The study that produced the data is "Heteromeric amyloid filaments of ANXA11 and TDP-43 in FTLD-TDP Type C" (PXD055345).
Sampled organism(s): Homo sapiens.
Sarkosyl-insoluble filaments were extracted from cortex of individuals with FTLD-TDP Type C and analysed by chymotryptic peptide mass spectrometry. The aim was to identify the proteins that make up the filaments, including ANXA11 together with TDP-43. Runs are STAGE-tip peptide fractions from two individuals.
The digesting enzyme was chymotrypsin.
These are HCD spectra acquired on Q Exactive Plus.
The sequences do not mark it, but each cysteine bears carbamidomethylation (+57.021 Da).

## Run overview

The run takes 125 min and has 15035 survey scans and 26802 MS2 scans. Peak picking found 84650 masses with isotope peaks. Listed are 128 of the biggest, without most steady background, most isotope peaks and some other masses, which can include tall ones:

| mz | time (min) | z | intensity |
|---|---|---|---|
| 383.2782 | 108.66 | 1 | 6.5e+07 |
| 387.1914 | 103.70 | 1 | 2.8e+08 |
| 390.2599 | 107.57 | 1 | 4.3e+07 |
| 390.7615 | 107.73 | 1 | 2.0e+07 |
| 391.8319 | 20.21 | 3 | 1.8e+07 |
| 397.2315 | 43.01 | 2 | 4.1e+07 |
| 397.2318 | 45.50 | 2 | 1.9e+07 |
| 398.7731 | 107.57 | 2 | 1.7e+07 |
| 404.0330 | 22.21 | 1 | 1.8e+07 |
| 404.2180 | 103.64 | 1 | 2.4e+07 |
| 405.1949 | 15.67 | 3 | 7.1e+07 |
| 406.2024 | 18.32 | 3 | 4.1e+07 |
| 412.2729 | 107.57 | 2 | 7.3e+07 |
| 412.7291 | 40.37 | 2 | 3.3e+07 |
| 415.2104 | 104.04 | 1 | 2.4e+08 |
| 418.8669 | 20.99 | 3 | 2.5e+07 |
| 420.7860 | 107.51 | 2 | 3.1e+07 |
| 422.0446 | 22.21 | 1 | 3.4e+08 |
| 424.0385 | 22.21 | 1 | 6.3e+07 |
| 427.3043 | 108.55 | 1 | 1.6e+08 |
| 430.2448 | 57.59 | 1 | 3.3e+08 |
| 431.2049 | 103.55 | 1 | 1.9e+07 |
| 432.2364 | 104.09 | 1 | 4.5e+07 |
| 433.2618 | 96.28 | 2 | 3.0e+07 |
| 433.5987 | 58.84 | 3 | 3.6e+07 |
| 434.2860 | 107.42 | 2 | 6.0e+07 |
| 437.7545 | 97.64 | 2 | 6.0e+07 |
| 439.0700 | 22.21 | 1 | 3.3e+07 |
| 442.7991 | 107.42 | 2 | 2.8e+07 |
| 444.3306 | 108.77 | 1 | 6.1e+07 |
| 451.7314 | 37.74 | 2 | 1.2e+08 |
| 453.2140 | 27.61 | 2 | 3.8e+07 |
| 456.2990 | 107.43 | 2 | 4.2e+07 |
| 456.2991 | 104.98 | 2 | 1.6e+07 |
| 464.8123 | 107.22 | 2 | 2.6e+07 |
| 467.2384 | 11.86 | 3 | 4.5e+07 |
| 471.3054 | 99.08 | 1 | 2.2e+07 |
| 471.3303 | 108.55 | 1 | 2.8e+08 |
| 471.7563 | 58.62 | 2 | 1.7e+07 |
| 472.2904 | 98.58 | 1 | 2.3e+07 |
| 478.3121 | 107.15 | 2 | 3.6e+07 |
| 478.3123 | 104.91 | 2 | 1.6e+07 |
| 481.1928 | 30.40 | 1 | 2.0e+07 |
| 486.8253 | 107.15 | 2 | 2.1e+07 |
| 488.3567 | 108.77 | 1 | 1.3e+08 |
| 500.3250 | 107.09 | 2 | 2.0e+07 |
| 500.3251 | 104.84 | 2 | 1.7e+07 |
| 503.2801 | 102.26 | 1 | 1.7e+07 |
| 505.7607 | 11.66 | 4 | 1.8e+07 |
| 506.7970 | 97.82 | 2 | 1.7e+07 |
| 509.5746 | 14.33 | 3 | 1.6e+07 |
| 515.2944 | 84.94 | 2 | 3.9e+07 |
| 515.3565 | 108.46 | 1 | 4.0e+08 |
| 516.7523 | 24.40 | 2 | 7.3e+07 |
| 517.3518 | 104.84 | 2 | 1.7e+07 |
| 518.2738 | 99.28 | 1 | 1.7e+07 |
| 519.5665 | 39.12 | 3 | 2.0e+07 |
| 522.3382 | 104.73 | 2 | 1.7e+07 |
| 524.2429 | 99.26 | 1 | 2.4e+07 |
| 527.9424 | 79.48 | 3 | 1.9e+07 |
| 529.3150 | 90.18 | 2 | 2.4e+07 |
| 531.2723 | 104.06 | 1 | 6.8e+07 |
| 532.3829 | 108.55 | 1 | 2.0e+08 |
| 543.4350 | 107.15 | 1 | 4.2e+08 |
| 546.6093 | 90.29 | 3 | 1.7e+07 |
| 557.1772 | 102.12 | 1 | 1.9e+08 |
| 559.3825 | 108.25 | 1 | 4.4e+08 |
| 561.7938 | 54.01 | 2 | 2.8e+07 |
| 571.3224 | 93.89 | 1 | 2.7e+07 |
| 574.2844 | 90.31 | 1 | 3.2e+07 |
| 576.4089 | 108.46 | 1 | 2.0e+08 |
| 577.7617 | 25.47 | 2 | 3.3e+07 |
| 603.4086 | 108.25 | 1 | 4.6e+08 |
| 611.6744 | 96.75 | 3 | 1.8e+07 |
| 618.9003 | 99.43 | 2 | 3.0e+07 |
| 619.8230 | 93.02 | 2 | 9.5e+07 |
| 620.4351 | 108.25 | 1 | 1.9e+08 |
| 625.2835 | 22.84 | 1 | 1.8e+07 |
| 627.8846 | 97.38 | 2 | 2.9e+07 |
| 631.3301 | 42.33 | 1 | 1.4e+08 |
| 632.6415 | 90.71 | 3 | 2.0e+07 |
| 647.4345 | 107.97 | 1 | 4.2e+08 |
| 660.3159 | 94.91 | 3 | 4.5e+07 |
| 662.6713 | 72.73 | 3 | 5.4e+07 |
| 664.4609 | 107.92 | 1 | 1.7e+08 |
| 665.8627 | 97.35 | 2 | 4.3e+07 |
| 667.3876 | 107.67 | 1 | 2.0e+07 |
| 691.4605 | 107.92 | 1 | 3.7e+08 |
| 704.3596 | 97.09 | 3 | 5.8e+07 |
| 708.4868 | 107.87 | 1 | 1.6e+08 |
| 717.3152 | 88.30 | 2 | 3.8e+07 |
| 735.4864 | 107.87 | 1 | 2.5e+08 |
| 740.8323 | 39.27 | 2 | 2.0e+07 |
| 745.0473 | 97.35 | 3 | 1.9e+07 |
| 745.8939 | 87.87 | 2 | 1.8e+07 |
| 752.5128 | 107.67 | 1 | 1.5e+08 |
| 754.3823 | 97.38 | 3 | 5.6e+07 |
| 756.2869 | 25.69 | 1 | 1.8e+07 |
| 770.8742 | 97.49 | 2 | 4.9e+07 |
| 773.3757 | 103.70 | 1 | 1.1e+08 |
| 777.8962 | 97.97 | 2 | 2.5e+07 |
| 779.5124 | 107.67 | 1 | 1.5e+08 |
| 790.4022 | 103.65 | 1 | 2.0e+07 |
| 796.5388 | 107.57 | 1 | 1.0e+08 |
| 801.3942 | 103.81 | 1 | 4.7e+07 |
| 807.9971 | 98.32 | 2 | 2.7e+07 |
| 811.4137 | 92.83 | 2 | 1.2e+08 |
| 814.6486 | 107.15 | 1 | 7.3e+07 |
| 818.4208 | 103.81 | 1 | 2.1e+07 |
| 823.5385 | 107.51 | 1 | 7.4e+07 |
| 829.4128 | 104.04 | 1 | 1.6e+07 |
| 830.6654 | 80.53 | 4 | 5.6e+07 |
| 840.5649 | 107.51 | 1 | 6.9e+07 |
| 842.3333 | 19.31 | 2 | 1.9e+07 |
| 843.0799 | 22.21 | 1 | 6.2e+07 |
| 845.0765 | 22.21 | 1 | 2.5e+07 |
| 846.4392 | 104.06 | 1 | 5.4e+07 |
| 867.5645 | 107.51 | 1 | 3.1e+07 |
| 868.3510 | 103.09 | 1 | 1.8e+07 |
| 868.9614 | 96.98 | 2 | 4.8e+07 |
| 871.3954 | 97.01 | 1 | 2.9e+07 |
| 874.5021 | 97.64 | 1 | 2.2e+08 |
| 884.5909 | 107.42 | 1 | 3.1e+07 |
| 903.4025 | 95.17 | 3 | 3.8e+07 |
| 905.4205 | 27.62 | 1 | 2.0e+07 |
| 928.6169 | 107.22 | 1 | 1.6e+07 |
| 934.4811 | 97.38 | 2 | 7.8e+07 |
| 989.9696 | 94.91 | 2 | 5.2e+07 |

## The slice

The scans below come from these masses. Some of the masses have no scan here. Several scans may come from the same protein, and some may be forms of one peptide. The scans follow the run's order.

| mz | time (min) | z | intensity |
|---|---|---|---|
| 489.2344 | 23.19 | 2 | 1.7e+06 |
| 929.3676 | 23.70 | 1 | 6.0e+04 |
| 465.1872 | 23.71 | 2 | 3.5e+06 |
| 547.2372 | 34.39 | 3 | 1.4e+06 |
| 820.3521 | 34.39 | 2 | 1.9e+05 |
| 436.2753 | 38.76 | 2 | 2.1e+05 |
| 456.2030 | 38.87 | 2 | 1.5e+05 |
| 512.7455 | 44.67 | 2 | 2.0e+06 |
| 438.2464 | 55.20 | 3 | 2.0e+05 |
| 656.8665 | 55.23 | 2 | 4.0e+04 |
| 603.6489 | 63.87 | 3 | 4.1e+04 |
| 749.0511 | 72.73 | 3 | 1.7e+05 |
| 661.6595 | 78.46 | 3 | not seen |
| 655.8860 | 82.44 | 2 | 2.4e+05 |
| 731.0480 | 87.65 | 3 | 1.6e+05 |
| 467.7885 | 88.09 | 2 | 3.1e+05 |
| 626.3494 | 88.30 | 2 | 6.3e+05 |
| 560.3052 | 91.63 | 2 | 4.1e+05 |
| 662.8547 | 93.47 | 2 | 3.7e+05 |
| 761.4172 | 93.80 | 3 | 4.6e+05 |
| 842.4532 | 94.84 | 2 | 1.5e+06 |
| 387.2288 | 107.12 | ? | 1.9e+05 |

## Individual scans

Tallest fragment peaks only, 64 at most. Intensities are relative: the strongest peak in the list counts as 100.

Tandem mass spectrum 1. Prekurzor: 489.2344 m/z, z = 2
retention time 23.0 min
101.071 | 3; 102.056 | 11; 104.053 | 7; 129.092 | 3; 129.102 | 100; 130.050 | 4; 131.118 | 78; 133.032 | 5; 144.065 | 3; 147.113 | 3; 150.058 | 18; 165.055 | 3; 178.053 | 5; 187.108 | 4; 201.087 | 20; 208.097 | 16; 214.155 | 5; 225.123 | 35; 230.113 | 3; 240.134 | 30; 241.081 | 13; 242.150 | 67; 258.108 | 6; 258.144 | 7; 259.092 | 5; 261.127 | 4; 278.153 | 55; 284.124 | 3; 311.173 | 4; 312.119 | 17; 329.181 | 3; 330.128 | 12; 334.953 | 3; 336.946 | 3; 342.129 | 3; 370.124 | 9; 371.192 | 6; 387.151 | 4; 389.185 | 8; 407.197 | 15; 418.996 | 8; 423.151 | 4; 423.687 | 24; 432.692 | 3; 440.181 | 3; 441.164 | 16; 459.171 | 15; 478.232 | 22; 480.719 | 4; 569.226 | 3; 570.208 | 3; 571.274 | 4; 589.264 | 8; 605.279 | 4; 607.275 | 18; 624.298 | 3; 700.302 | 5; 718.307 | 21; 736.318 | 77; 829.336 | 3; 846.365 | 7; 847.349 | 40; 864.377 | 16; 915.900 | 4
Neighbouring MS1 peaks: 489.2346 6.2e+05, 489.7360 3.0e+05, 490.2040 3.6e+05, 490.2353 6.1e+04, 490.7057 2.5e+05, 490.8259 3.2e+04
Best hit: LQEEAEKM (0.99)
Protein: Plectin (PLEC, Q15149)
Assignments: 101.071 [imm. Q], 102.056 [imm. E], 104.053 [imm. M], 150.058 [y1], 201.087 [internal EA], 214.155 [a2], 225.123 [b2-NH3], 230.113 [internal QE-CO], 240.134 [internal EK-H2O], 241.081 [internal EE-H2O], 242.150 [b2], 258.108 [internal QE], 258.144 [internal EK], 259.092 [internal EE], 261.127 [y2-NH3], 278.153 [y2], 311.173 [internal AEK-H2O], 312.119 [internal EEA-H2O], 329.181 [internal AEK], 330.128 [internal EEA], 371.192 [b3], 387.151 [internal QEE], 389.185 [y3-H2O], 407.197 [y3], 423.687 [y7-H2O(2+)], 432.692 [y7(2+)], 459.171 [internal EEAE], 478.232 [y4], 480.719 [p-NH3(2+)], 571.274 [b5], 589.264 [y5-H2O], 607.275 [y5], 718.307 [y6-H2O], 736.318 [y6], 846.365 [y7-H2O], 847.349 [y7-NH3], 864.377 [y7]

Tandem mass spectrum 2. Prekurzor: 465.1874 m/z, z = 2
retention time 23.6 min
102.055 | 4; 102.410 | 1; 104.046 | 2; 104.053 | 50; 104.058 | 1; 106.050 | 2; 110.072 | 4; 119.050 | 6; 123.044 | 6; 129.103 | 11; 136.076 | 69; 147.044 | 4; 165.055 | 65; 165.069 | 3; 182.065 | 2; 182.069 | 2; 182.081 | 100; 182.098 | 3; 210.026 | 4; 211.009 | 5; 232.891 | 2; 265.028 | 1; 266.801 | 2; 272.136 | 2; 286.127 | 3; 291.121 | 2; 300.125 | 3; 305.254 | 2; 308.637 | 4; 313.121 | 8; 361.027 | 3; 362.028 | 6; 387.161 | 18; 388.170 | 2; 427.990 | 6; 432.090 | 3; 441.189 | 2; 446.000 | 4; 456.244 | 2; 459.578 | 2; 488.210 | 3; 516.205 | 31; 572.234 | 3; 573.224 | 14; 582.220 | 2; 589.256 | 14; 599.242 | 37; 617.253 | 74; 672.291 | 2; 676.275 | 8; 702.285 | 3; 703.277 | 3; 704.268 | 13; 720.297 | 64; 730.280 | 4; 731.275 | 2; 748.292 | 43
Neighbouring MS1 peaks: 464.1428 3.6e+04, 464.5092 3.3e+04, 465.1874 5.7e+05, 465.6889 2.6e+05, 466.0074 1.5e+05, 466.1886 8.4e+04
Best hit: RDDETMY (0.85)
Protein: Actin-related protein 2/3 complex subunit 2 (ARPC2, O15144)
Assignments: 102.055 [imm. E], 104.053 [imm. M], 136.076 [imm. Y], 182.081 [y1], 272.136 [b2], 300.125 [b5-H2O(2+)], 313.121 [y2], 387.161 [b3], 488.210 [a4], 516.205 [b4], 589.256 [a5], 599.242 [b5-H2O], 617.253 [b5], 720.297 [a6], 730.280 [b6-H2O], 748.292 [b6]

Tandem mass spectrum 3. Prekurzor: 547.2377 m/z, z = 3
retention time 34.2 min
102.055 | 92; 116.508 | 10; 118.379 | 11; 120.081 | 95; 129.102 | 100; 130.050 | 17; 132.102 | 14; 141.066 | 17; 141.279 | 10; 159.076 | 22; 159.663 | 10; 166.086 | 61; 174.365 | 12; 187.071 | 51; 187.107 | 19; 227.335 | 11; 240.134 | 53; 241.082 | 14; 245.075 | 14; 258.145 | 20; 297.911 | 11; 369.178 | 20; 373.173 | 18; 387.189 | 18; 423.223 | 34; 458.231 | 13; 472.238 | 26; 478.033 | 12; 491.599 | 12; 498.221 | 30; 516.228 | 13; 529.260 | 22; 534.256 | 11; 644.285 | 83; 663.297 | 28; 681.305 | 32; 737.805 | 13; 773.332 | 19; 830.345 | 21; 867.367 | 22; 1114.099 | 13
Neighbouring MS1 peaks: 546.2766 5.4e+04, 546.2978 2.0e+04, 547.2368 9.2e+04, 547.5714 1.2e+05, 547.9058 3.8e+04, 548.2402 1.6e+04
Best hit: KEDVGDEGEEEKEF (0.99)
Protein: Cytoplasmic dynein 1 heavy chain 1 (DYNC1H1, Q14204)
Assignments: 102.055 [imm. E], 120.081 [imm. F], 159.076 [internal EG-CO], 166.086 [y1], 187.071 [internal EG], 240.134 [b2-H2O], 245.075 [internal ED], 258.145 [b2], 369.178 [internal EEK-H2O], 373.173 [b3], 387.189 [internal EEK], 423.223 [y3], 472.238 [b4], 516.228 [internal EEEK], 529.260 [b5], 534.256 [y4-H2O], 644.285 [b6], 663.297 [y5-H2O], 681.305 [y5], 737.805 [b13(2+)], 773.332 [b7], 830.345 [b8], 867.367 [y7]

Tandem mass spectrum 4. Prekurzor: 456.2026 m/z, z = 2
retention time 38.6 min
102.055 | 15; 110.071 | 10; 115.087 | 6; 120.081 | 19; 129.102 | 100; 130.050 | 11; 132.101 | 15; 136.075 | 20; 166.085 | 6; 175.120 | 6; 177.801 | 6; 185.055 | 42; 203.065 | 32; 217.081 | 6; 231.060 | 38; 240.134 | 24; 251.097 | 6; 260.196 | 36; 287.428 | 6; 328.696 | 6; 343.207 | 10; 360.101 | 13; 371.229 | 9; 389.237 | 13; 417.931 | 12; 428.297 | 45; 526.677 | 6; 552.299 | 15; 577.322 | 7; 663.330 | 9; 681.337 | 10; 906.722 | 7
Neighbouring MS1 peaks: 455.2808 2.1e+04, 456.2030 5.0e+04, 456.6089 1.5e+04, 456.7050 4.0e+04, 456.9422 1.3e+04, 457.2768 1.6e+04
Best hit: DDEYEKL (0.99)
Protein: Cytoplasmic dynein 1 heavy chain 1 (DYNC1H1, Q14204)
Assignments: 102.055 [imm. E], 132.101 [y1], 136.075 [imm. Y], 203.065 [a2], 231.060 [b2], 260.196 [y2], 360.101 [b3], 371.229 [y3-H2O], 389.237 [y3], 552.299 [y4], 663.330 [y5-H2O], 681.337 [y5]

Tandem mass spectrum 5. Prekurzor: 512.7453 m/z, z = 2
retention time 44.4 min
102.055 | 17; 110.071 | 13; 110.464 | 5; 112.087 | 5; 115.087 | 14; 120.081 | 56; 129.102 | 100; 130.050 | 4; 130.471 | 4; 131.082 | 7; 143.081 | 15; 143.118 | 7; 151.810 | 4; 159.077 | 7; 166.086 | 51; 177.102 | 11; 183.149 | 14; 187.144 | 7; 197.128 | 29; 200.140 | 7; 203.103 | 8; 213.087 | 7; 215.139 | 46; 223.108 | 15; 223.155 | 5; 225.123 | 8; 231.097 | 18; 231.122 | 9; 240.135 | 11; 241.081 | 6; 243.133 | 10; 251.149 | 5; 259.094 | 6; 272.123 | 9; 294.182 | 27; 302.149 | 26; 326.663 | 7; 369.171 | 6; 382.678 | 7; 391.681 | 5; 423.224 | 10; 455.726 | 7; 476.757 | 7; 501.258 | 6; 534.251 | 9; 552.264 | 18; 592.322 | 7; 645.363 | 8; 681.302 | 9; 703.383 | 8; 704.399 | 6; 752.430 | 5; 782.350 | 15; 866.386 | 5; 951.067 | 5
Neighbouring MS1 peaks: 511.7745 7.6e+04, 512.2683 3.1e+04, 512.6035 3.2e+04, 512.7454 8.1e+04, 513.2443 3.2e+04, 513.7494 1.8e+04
Best hit: ELTEEEKF (0.99)
Protein: Cytoplasmic dynein 1 heavy chain 1 (DYNC1H1, Q14204)
Assignments: 102.055 [a1], 120.081 [imm. F], 166.086 [y1], 215.139 [a2], 225.123 [b2-H2O], 243.133 [b2], 294.182 [y2], 382.678 [y6-H2O(2+)], 391.681 [y6(2+)], 423.224 [y3], 534.251 [y4-H2O], 552.264 [y4], 681.302 [y5], 782.350 [y6]

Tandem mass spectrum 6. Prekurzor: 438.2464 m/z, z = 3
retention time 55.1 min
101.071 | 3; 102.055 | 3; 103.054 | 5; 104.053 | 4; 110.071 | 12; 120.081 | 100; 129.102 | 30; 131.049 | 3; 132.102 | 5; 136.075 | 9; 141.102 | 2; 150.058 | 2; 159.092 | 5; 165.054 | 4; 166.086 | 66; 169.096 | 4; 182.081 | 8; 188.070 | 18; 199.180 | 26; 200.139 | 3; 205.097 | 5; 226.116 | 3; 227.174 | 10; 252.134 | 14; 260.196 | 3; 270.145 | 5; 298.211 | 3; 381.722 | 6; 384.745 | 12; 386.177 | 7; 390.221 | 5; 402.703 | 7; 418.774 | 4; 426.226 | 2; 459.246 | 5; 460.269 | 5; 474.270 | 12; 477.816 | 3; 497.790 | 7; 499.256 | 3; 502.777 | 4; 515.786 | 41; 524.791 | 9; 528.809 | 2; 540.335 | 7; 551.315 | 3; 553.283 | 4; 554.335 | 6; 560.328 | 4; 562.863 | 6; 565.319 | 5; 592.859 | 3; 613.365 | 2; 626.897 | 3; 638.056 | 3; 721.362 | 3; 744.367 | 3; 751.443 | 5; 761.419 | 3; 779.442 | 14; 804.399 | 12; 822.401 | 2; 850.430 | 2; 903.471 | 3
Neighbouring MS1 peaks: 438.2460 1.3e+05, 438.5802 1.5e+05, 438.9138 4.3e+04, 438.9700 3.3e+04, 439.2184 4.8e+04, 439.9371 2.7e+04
Best hit: LLAKESHPATVF (0.98)
Protein: NAD-capped RNA hydrolase NUDT12 (NUDT12, Q9BQG2)
Assignments: 102.055 [imm. E], 110.071 [imm. H], 120.081 [imm. F], 141.102 [internal PA-CO], 166.086 [y1], 169.096 [internal PA], 199.180 [a2], 200.139 [internal AK], 227.174 [b2], 252.134 [internal PAT-H2O], 270.145 [internal PAT], 298.211 [b3], 390.221 [b7(2+)], 474.270 [b9(2+)], 499.256 [y9-H2O(2+)], 515.786 [b10-H2O(2+)], 524.791 [b10(2+)], 565.319 [b11-H2O(2+)], 751.443 [a7], 761.419 [b7-H2O], 779.442 [b7]

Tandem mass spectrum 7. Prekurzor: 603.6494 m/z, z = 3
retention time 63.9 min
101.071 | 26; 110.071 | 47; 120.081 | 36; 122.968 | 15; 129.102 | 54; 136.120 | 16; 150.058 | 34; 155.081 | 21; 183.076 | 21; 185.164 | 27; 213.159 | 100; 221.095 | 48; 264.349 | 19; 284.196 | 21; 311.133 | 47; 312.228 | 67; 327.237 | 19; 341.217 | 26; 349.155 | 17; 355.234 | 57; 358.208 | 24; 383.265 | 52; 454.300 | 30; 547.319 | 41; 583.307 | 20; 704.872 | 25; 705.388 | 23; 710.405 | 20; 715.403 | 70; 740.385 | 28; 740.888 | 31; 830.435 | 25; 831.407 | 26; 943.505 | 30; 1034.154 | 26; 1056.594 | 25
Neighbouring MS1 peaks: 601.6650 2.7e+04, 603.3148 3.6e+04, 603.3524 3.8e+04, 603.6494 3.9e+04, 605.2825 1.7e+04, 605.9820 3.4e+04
Best hit: EAQAGTGHIIDPATSARL with an M+1 precursor (0.90)
Protein: Plectin (PLEC, Q15149)
Assignments: 101.071 [imm. Q], 110.071 [imm. H], 183.076 [b2-H2O], 311.133 [b3-H2O], 358.208 [y7(2+)], 547.319 [y5], 704.872 [y14(2+)], 715.403 [y7], 740.385 [y15(2+)], 740.888 [y15(2+)+i], 830.435 [y8], 943.505 [y9], 1056.594 [y10]

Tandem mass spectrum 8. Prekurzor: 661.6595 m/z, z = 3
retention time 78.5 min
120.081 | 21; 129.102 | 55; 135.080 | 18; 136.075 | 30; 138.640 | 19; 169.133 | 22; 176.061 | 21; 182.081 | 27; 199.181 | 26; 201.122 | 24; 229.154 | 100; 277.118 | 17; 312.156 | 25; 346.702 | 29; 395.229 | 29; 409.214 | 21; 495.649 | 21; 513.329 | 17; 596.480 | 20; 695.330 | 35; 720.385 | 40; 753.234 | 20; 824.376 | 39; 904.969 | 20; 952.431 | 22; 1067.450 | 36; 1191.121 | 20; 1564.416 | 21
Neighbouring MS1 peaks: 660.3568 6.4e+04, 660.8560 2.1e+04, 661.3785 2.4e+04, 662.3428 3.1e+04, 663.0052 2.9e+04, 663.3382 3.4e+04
Best hit: LSKDYIPVDQEELRDY (0.90)
Protein: Cytoplasmic dynein 1 heavy chain 1 (DYNC1H1, Q14204)
Assignments: 136.075 [imm. Y], 182.081 [y1], 201.122 [b2], 695.330 [y5], 720.385 [b6], 824.376 [y6], 952.431 [y7], 1067.450 [y8]

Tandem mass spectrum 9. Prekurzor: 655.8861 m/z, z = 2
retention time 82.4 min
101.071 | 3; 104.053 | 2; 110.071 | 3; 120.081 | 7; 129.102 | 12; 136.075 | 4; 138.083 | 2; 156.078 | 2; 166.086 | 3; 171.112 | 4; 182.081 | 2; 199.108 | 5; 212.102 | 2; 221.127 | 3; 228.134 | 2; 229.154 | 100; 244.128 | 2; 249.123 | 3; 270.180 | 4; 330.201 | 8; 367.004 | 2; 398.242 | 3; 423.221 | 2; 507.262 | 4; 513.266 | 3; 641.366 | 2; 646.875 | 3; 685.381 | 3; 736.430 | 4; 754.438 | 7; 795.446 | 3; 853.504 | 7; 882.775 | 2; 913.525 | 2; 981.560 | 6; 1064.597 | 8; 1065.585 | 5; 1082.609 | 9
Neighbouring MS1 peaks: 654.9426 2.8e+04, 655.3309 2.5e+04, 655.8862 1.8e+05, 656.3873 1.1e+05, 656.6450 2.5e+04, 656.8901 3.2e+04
Best hit: LGVQDKLVQTPL (0.99)
Protein: Cytoplasmic dynein 1 heavy chain 1 (DYNC1H1, Q14204)
Assignments: 101.071 [imm. Q], 171.112 [b2], 199.108 [internal TP], 228.134 [internal VQ], 229.154 [y2], 244.128 [internal DK], 270.180 [b3], 330.201 [y3], 398.242 [b4], 513.266 [b5], 641.366 [b6], 646.875 [p-H2O(2+)], 736.430 [b7-H2O], 754.438 [b7], 853.504 [b8], 913.525 [y8], 981.560 [b9], 1064.597 [b10-H2O], 1065.585 [b10-NH3], 1082.609 [b10]

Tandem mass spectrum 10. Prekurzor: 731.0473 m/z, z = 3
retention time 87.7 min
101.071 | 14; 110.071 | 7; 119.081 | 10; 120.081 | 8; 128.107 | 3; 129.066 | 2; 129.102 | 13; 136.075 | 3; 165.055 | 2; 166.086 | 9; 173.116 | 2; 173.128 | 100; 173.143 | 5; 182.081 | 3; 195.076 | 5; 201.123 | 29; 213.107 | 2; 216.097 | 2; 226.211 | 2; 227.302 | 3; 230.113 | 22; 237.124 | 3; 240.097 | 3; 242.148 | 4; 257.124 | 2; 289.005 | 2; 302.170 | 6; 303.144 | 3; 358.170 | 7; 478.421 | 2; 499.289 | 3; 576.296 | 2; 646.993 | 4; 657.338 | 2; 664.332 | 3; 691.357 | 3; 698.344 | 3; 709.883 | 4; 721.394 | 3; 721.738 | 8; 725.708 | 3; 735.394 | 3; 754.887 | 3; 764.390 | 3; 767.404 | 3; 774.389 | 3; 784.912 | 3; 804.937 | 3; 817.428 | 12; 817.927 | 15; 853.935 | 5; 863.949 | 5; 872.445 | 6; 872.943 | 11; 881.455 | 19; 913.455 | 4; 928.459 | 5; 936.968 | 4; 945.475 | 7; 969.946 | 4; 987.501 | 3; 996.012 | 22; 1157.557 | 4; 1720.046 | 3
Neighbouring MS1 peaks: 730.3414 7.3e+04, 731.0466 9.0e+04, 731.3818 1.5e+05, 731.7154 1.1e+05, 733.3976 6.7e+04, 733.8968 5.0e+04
Best hit: TVTQQSQEEVARVKEQLAF (0.90)
Protein: Huntingtin-interacting protein 1-related protein (HIP1R, O75146)
Assignments: 101.071 [imm. Q], 120.081 [imm. F], 166.086 [y1], 173.128 [a2], 201.123 [b2], 216.097 [internal QS], 230.113 [internal TQ], 237.124 [y2], 242.148 [internal QL], 257.124 [internal QQ], 302.170 [b3], 358.170 [internal TQQ], 499.289 [internal KEQL], 709.883 [y12(2+)], 735.394 [y6], 817.428 [y14(2+)], 817.927 [y14(2+)+i], 872.445 [y15-H2O(2+)], 872.943 [y15-NH3(2+)], 881.455 [y15(2+)], 936.968 [y16-NH3(2+)], 945.475 [y16(2+)], 987.501 [y17-NH3(2+)], 996.012 [y17(2+)]

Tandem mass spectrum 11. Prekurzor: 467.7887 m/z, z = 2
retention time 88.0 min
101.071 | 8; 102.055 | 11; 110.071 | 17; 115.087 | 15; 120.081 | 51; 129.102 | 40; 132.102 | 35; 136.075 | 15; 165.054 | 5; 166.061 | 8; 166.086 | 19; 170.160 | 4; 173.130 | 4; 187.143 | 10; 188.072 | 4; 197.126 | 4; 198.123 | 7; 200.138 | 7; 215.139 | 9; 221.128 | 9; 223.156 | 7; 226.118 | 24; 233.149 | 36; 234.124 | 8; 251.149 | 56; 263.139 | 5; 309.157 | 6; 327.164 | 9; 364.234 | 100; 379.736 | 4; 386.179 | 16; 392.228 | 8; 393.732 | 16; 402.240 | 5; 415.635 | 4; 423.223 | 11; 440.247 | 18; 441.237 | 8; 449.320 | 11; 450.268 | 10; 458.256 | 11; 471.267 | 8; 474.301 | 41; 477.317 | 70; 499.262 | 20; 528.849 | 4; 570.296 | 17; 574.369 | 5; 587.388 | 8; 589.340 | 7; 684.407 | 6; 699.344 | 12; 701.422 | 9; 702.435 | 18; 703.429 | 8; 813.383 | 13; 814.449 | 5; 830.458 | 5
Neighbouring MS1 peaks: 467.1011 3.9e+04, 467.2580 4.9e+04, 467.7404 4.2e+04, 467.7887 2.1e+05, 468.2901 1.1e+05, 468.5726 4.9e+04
Best hit: LHLIPQTL (0.99)
Protein: Cytoplasmic dynein 1 heavy chain 1 (DYNC1H1, Q14204)
Assignments: 101.071 [imm. Q], 110.071 [imm. H], 132.102 [y1], 198.123 [internal PQ-CO], 215.139 [y2-H2O], 223.156 [a2], 226.118 [internal PQ], 233.149 [y2], 251.149 [b2], 309.157 [internal PQT-H2O], 327.164 [internal PQT], 364.234 [b3], 393.732 [b7-NH3(2+)], 402.240 [b7(2+)], 440.247 [y4-H2O], 441.237 [y4-NH3], 449.320 [a4], 458.256 [y4], 477.317 [b4], 574.369 [b5], 702.435 [b6]

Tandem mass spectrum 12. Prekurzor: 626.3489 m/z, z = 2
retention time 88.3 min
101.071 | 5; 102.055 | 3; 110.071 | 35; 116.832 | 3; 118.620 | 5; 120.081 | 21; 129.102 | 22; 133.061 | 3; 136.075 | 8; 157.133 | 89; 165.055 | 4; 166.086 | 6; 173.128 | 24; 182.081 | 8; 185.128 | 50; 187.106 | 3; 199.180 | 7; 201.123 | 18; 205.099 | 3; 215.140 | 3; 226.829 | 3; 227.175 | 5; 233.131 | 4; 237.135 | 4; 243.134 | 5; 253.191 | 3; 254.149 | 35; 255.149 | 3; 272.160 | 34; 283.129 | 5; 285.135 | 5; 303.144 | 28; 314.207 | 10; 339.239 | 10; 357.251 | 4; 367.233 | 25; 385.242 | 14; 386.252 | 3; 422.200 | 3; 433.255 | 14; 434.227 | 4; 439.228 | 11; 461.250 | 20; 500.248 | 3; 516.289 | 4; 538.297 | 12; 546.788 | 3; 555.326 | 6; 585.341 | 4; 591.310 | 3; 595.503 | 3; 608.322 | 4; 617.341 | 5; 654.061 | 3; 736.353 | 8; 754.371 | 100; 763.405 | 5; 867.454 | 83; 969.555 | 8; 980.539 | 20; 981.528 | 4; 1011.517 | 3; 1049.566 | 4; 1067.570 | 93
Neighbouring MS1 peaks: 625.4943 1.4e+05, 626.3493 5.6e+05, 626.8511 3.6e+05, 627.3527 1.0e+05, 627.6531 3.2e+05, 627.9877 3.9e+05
Best hit: AISLIESVRTY (0.99)
Protein: Cytoplasmic dynein 1 heavy chain 1 (DYNC1H1, Q14204)
Assignments: 102.055 [imm. E], 136.075 [imm. Y], 157.133 [a2], 173.128 [internal IS-CO], 182.081 [y1], 185.128 [b2], 187.106 [internal SV], 199.180 [internal LI-CO], 201.123 [internal IS], 215.140 [internal IE-CO], 227.175 [internal LI], 243.134 [internal IE], 254.149 [b3-H2O], 272.160 [b3], 283.129 [y2], 314.207 [internal ISL], 357.251 [a4], 367.233 [b4-H2O], 385.242 [b4], 422.200 [y3-NH3], 434.227 [y7(2+)], 439.228 [y3], 538.297 [y4], 617.341 [p-H2O(2+)], 736.353 [y6-H2O], 754.371 [y6], 867.454 [y7], 980.539 [y8], 1049.566 [y9-H2O], 1067.570 [y9]

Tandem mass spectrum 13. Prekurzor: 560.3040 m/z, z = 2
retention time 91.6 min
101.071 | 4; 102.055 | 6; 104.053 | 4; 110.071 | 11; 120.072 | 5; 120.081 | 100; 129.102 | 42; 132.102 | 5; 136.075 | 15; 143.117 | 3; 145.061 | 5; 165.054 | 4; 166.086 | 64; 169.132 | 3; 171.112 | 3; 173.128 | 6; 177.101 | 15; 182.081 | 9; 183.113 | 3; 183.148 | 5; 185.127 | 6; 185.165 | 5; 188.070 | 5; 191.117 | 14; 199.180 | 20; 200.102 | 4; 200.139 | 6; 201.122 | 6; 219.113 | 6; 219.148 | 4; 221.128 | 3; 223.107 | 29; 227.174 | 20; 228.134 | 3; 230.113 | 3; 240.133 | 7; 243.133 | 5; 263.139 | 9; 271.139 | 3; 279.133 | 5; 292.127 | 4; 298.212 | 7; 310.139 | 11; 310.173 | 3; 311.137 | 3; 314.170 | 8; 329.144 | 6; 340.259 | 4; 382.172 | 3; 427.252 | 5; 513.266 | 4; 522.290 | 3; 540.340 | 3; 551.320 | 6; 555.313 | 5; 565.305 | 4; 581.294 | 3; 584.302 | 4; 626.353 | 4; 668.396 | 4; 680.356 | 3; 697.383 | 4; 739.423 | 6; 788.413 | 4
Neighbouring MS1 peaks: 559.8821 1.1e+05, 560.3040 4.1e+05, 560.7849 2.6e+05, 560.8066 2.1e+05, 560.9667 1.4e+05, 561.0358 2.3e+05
Best hit: ILLEAQAASGF (0.99)
Protein: Plectin (PLEC, Q15149)
Assignments: 101.071 [imm. Q], 102.055 [imm. E], 120.081 [imm. F], 145.061 [internal SG], 166.086 [y1], 199.180 [a2], 200.102 [internal AQ], 223.107 [y2], 227.174 [b2], 230.113 [internal AAS], 243.133 [internal LE], 271.139 [internal AQA], 292.127 [y3-H2O], 310.139 [y3], 314.170 [internal LEA], 329.144 [internal EAQ], 340.259 [b3], 427.252 [internal LLEA], 540.340 [b5], 668.396 [b6]

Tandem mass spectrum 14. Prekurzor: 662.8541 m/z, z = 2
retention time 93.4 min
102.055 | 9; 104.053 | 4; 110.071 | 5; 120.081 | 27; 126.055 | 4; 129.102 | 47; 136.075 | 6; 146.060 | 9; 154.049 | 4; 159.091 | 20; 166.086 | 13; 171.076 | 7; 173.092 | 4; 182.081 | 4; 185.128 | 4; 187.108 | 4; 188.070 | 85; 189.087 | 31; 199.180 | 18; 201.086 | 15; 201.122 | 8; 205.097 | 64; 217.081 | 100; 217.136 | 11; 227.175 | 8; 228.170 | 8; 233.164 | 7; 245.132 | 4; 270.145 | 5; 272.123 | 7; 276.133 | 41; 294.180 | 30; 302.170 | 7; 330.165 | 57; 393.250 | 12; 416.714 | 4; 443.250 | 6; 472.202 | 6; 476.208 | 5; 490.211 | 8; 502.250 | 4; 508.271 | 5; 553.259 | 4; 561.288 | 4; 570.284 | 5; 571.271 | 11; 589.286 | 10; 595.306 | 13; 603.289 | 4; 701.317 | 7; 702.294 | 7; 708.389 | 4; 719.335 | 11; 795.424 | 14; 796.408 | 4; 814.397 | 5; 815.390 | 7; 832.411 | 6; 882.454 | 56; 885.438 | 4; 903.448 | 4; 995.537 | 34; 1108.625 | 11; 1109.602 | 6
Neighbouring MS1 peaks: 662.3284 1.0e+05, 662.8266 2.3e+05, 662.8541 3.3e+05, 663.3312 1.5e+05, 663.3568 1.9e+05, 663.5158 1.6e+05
Best hit: SEIISSISDVKF (0.99)
Protein: Serine/threonine-protein phosphatase 2A 55 kDa regulatory subunit B alpha isoform (PPP2R2A, P63151) (or a close relative)
Assignments: 102.055 [imm. E], 120.081 [imm. F], 166.086 [y1], 189.087 [a2], 199.180 [internal II-CO], 201.122 [internal IS], 217.081 [b2], 227.175 [internal II], 228.170 [internal VK], 294.180 [y2], 302.170 [a3], 330.165 [b3], 393.250 [y3], 443.250 [b4], 508.271 [y4], 595.306 [y5], 708.389 [y6], 795.424 [y7], 882.454 [y8], 995.537 [y9], 1108.625 [y10]

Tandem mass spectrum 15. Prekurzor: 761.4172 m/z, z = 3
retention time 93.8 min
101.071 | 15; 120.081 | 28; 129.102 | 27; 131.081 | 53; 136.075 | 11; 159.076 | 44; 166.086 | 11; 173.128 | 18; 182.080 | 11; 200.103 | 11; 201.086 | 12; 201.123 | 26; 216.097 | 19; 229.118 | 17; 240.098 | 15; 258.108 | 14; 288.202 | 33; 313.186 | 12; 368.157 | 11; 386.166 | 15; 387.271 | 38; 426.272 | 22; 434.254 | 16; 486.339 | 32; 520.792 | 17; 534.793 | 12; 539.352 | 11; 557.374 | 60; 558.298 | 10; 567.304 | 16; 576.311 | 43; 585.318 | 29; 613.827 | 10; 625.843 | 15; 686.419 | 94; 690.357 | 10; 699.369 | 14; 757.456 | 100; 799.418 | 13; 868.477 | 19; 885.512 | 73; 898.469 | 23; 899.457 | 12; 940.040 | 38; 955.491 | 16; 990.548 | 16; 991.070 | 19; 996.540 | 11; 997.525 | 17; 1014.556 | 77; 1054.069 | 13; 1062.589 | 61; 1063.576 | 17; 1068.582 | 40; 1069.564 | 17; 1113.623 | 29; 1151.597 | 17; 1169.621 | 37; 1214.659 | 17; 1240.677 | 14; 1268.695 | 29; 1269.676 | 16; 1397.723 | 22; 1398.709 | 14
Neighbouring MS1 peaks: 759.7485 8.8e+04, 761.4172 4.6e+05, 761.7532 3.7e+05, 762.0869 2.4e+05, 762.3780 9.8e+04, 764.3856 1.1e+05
Best hit: SAGSTPRIQGLTVEQAEAVVRL (0.99)
Protein: Cytoplasmic dynein 1 heavy chain 1 (DYNC1H1, Q14204)
Assignments: 101.071 [imm. Q], 131.081 [a2], 159.076 [b2], 173.128 [internal TV-CO], 200.103 [internal QA], 201.086 [internal AE], 201.123 [internal TV], 216.097 [b3], 229.118 [internal VE], 240.098 [internal EQ-H2O], 258.108 [internal EQ], 288.202 [y2], 386.166 [b5-H2O], 387.271 [y3], 434.254 [y8-H2O(2+)], 486.339 [y4], 534.793 [b11(2+)], 557.374 [y5], 576.311 [b12-H2O(2+)], 585.318 [b12(2+)], 625.843 [b13-H2O(2+)], 686.419 [y6], 690.357 [b14-H2O(2+)], 699.369 [b14(2+)], 757.456 [y7], 868.477 [y8-NH3], 885.512 [y8], 898.469 [b9], 940.040 [y17(2+)], 955.491 [b10], 996.540 [y9-H2O], 997.525 [y9-NH3], 1014.556 [y9], 1054.069 [y20-NH3(2+)], 1062.589 [y20(2+)], 1068.582 [b11], 1113.623 [y10], 1169.621 [b12], 1214.659 [y11], 1268.695 [b13], 1397.723 [b14]

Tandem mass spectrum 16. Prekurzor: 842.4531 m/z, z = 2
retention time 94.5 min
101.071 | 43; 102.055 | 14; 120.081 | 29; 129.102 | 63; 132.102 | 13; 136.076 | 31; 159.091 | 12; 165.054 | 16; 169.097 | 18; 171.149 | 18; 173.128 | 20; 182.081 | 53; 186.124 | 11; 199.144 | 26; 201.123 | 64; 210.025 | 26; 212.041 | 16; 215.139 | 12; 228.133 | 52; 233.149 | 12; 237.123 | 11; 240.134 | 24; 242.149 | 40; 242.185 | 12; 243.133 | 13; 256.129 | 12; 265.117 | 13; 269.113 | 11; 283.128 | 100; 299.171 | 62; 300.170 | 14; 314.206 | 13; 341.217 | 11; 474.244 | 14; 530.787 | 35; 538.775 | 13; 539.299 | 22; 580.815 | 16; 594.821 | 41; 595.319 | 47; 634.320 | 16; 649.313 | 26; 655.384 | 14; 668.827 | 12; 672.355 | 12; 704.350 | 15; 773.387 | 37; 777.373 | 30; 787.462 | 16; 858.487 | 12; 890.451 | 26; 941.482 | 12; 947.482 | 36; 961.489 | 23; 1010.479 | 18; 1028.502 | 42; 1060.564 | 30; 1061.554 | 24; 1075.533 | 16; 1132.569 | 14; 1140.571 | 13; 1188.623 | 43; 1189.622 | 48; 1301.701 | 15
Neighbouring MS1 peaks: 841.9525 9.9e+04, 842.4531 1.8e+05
Best hit: INAIKDYELQLVTY with an M+1 precursor (0.99)
Protein: Plectin (PLEC, Q15149)
Assignments: 101.071 [imm. Q], 102.055 [imm. E], 136.076 [imm. Y], 182.081 [y1], 228.133 [b2], 265.117 [y2-H2O], 283.128 [y2], 299.171 [b3], 314.206 [internal LVT], 341.217 [internal QLV], 474.244 [b8(2+)], 530.787 [b9(2+)], 594.821 [b10(2+)], 595.319 [b10(2+)+i], 947.482 [b8], 1060.564 [b9], 1188.623 [b10], 1189.622 [b10+i], 1301.701 [b11]

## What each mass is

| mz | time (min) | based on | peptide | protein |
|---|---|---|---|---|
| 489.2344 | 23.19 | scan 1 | LQEEAEKM | PLEC |
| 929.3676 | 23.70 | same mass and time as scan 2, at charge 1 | RDDETMY | ARPC2 |
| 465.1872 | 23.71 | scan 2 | RDDETMY | ARPC2 |
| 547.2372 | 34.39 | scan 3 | KEDVGDEGEEEKEF | DYNC1H1 |
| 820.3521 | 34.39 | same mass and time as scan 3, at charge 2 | KEDVGDEGEEEKEF | DYNC1H1 |
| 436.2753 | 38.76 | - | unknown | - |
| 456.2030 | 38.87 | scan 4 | DDEYEKL | DYNC1H1 |
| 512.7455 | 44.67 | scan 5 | ELTEEEKF | DYNC1H1 |
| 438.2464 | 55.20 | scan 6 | LLAKESHPATVF | NUDT12 |
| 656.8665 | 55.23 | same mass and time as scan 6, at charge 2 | LLAKESHPATVF | NUDT12 |
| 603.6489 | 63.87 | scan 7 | EAQAGTGHIIDPATSARL with an M+1 precursor | PLEC |
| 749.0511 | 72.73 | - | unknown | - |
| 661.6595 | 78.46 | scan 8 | LSKDYIPVDQEELRDY | DYNC1H1 |
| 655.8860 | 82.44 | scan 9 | LGVQDKLVQTPL | DYNC1H1 |
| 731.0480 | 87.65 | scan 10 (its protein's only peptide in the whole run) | TVTQQSQEEVARVKEQLAF | HIP1R (rests on one peptide) |
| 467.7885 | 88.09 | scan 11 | LHLIPQTL | DYNC1H1 |
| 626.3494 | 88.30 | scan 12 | AISLIESVRTY | DYNC1H1 |
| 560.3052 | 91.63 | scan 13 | ILLEAQAASGF | PLEC |
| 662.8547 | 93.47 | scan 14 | SEIISSISDVKF | PPP2R2A (or a close relative) |
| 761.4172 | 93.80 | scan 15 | SAGSTPRIQGLTVEQAEAVVRL | DYNC1H1 |
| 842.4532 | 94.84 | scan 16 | INAIKDYELQLVTY with an M+1 precursor | PLEC |
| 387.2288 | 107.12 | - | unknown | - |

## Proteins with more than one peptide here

- Scans 1, 7, 13 and 16: 4 peptides of Plectin (PLEC, Q15149). These scans cover residues 1413-1426, 2403-2410, 2865-2875 and 3196-3213 of its 4684 residues.
- Scans 3, 4, 5, 8, 9, 11, 12 and 15: 8 peptides of Cytoplasmic dynein 1 heavy chain 1 (DYNC1H1, Q14204). These scans cover residues 85-98, 424-430, 778-788, 1011-1018, 1873-1884, 2877-2892, 3917-3938 and 4388-4395 of its 4646 residues.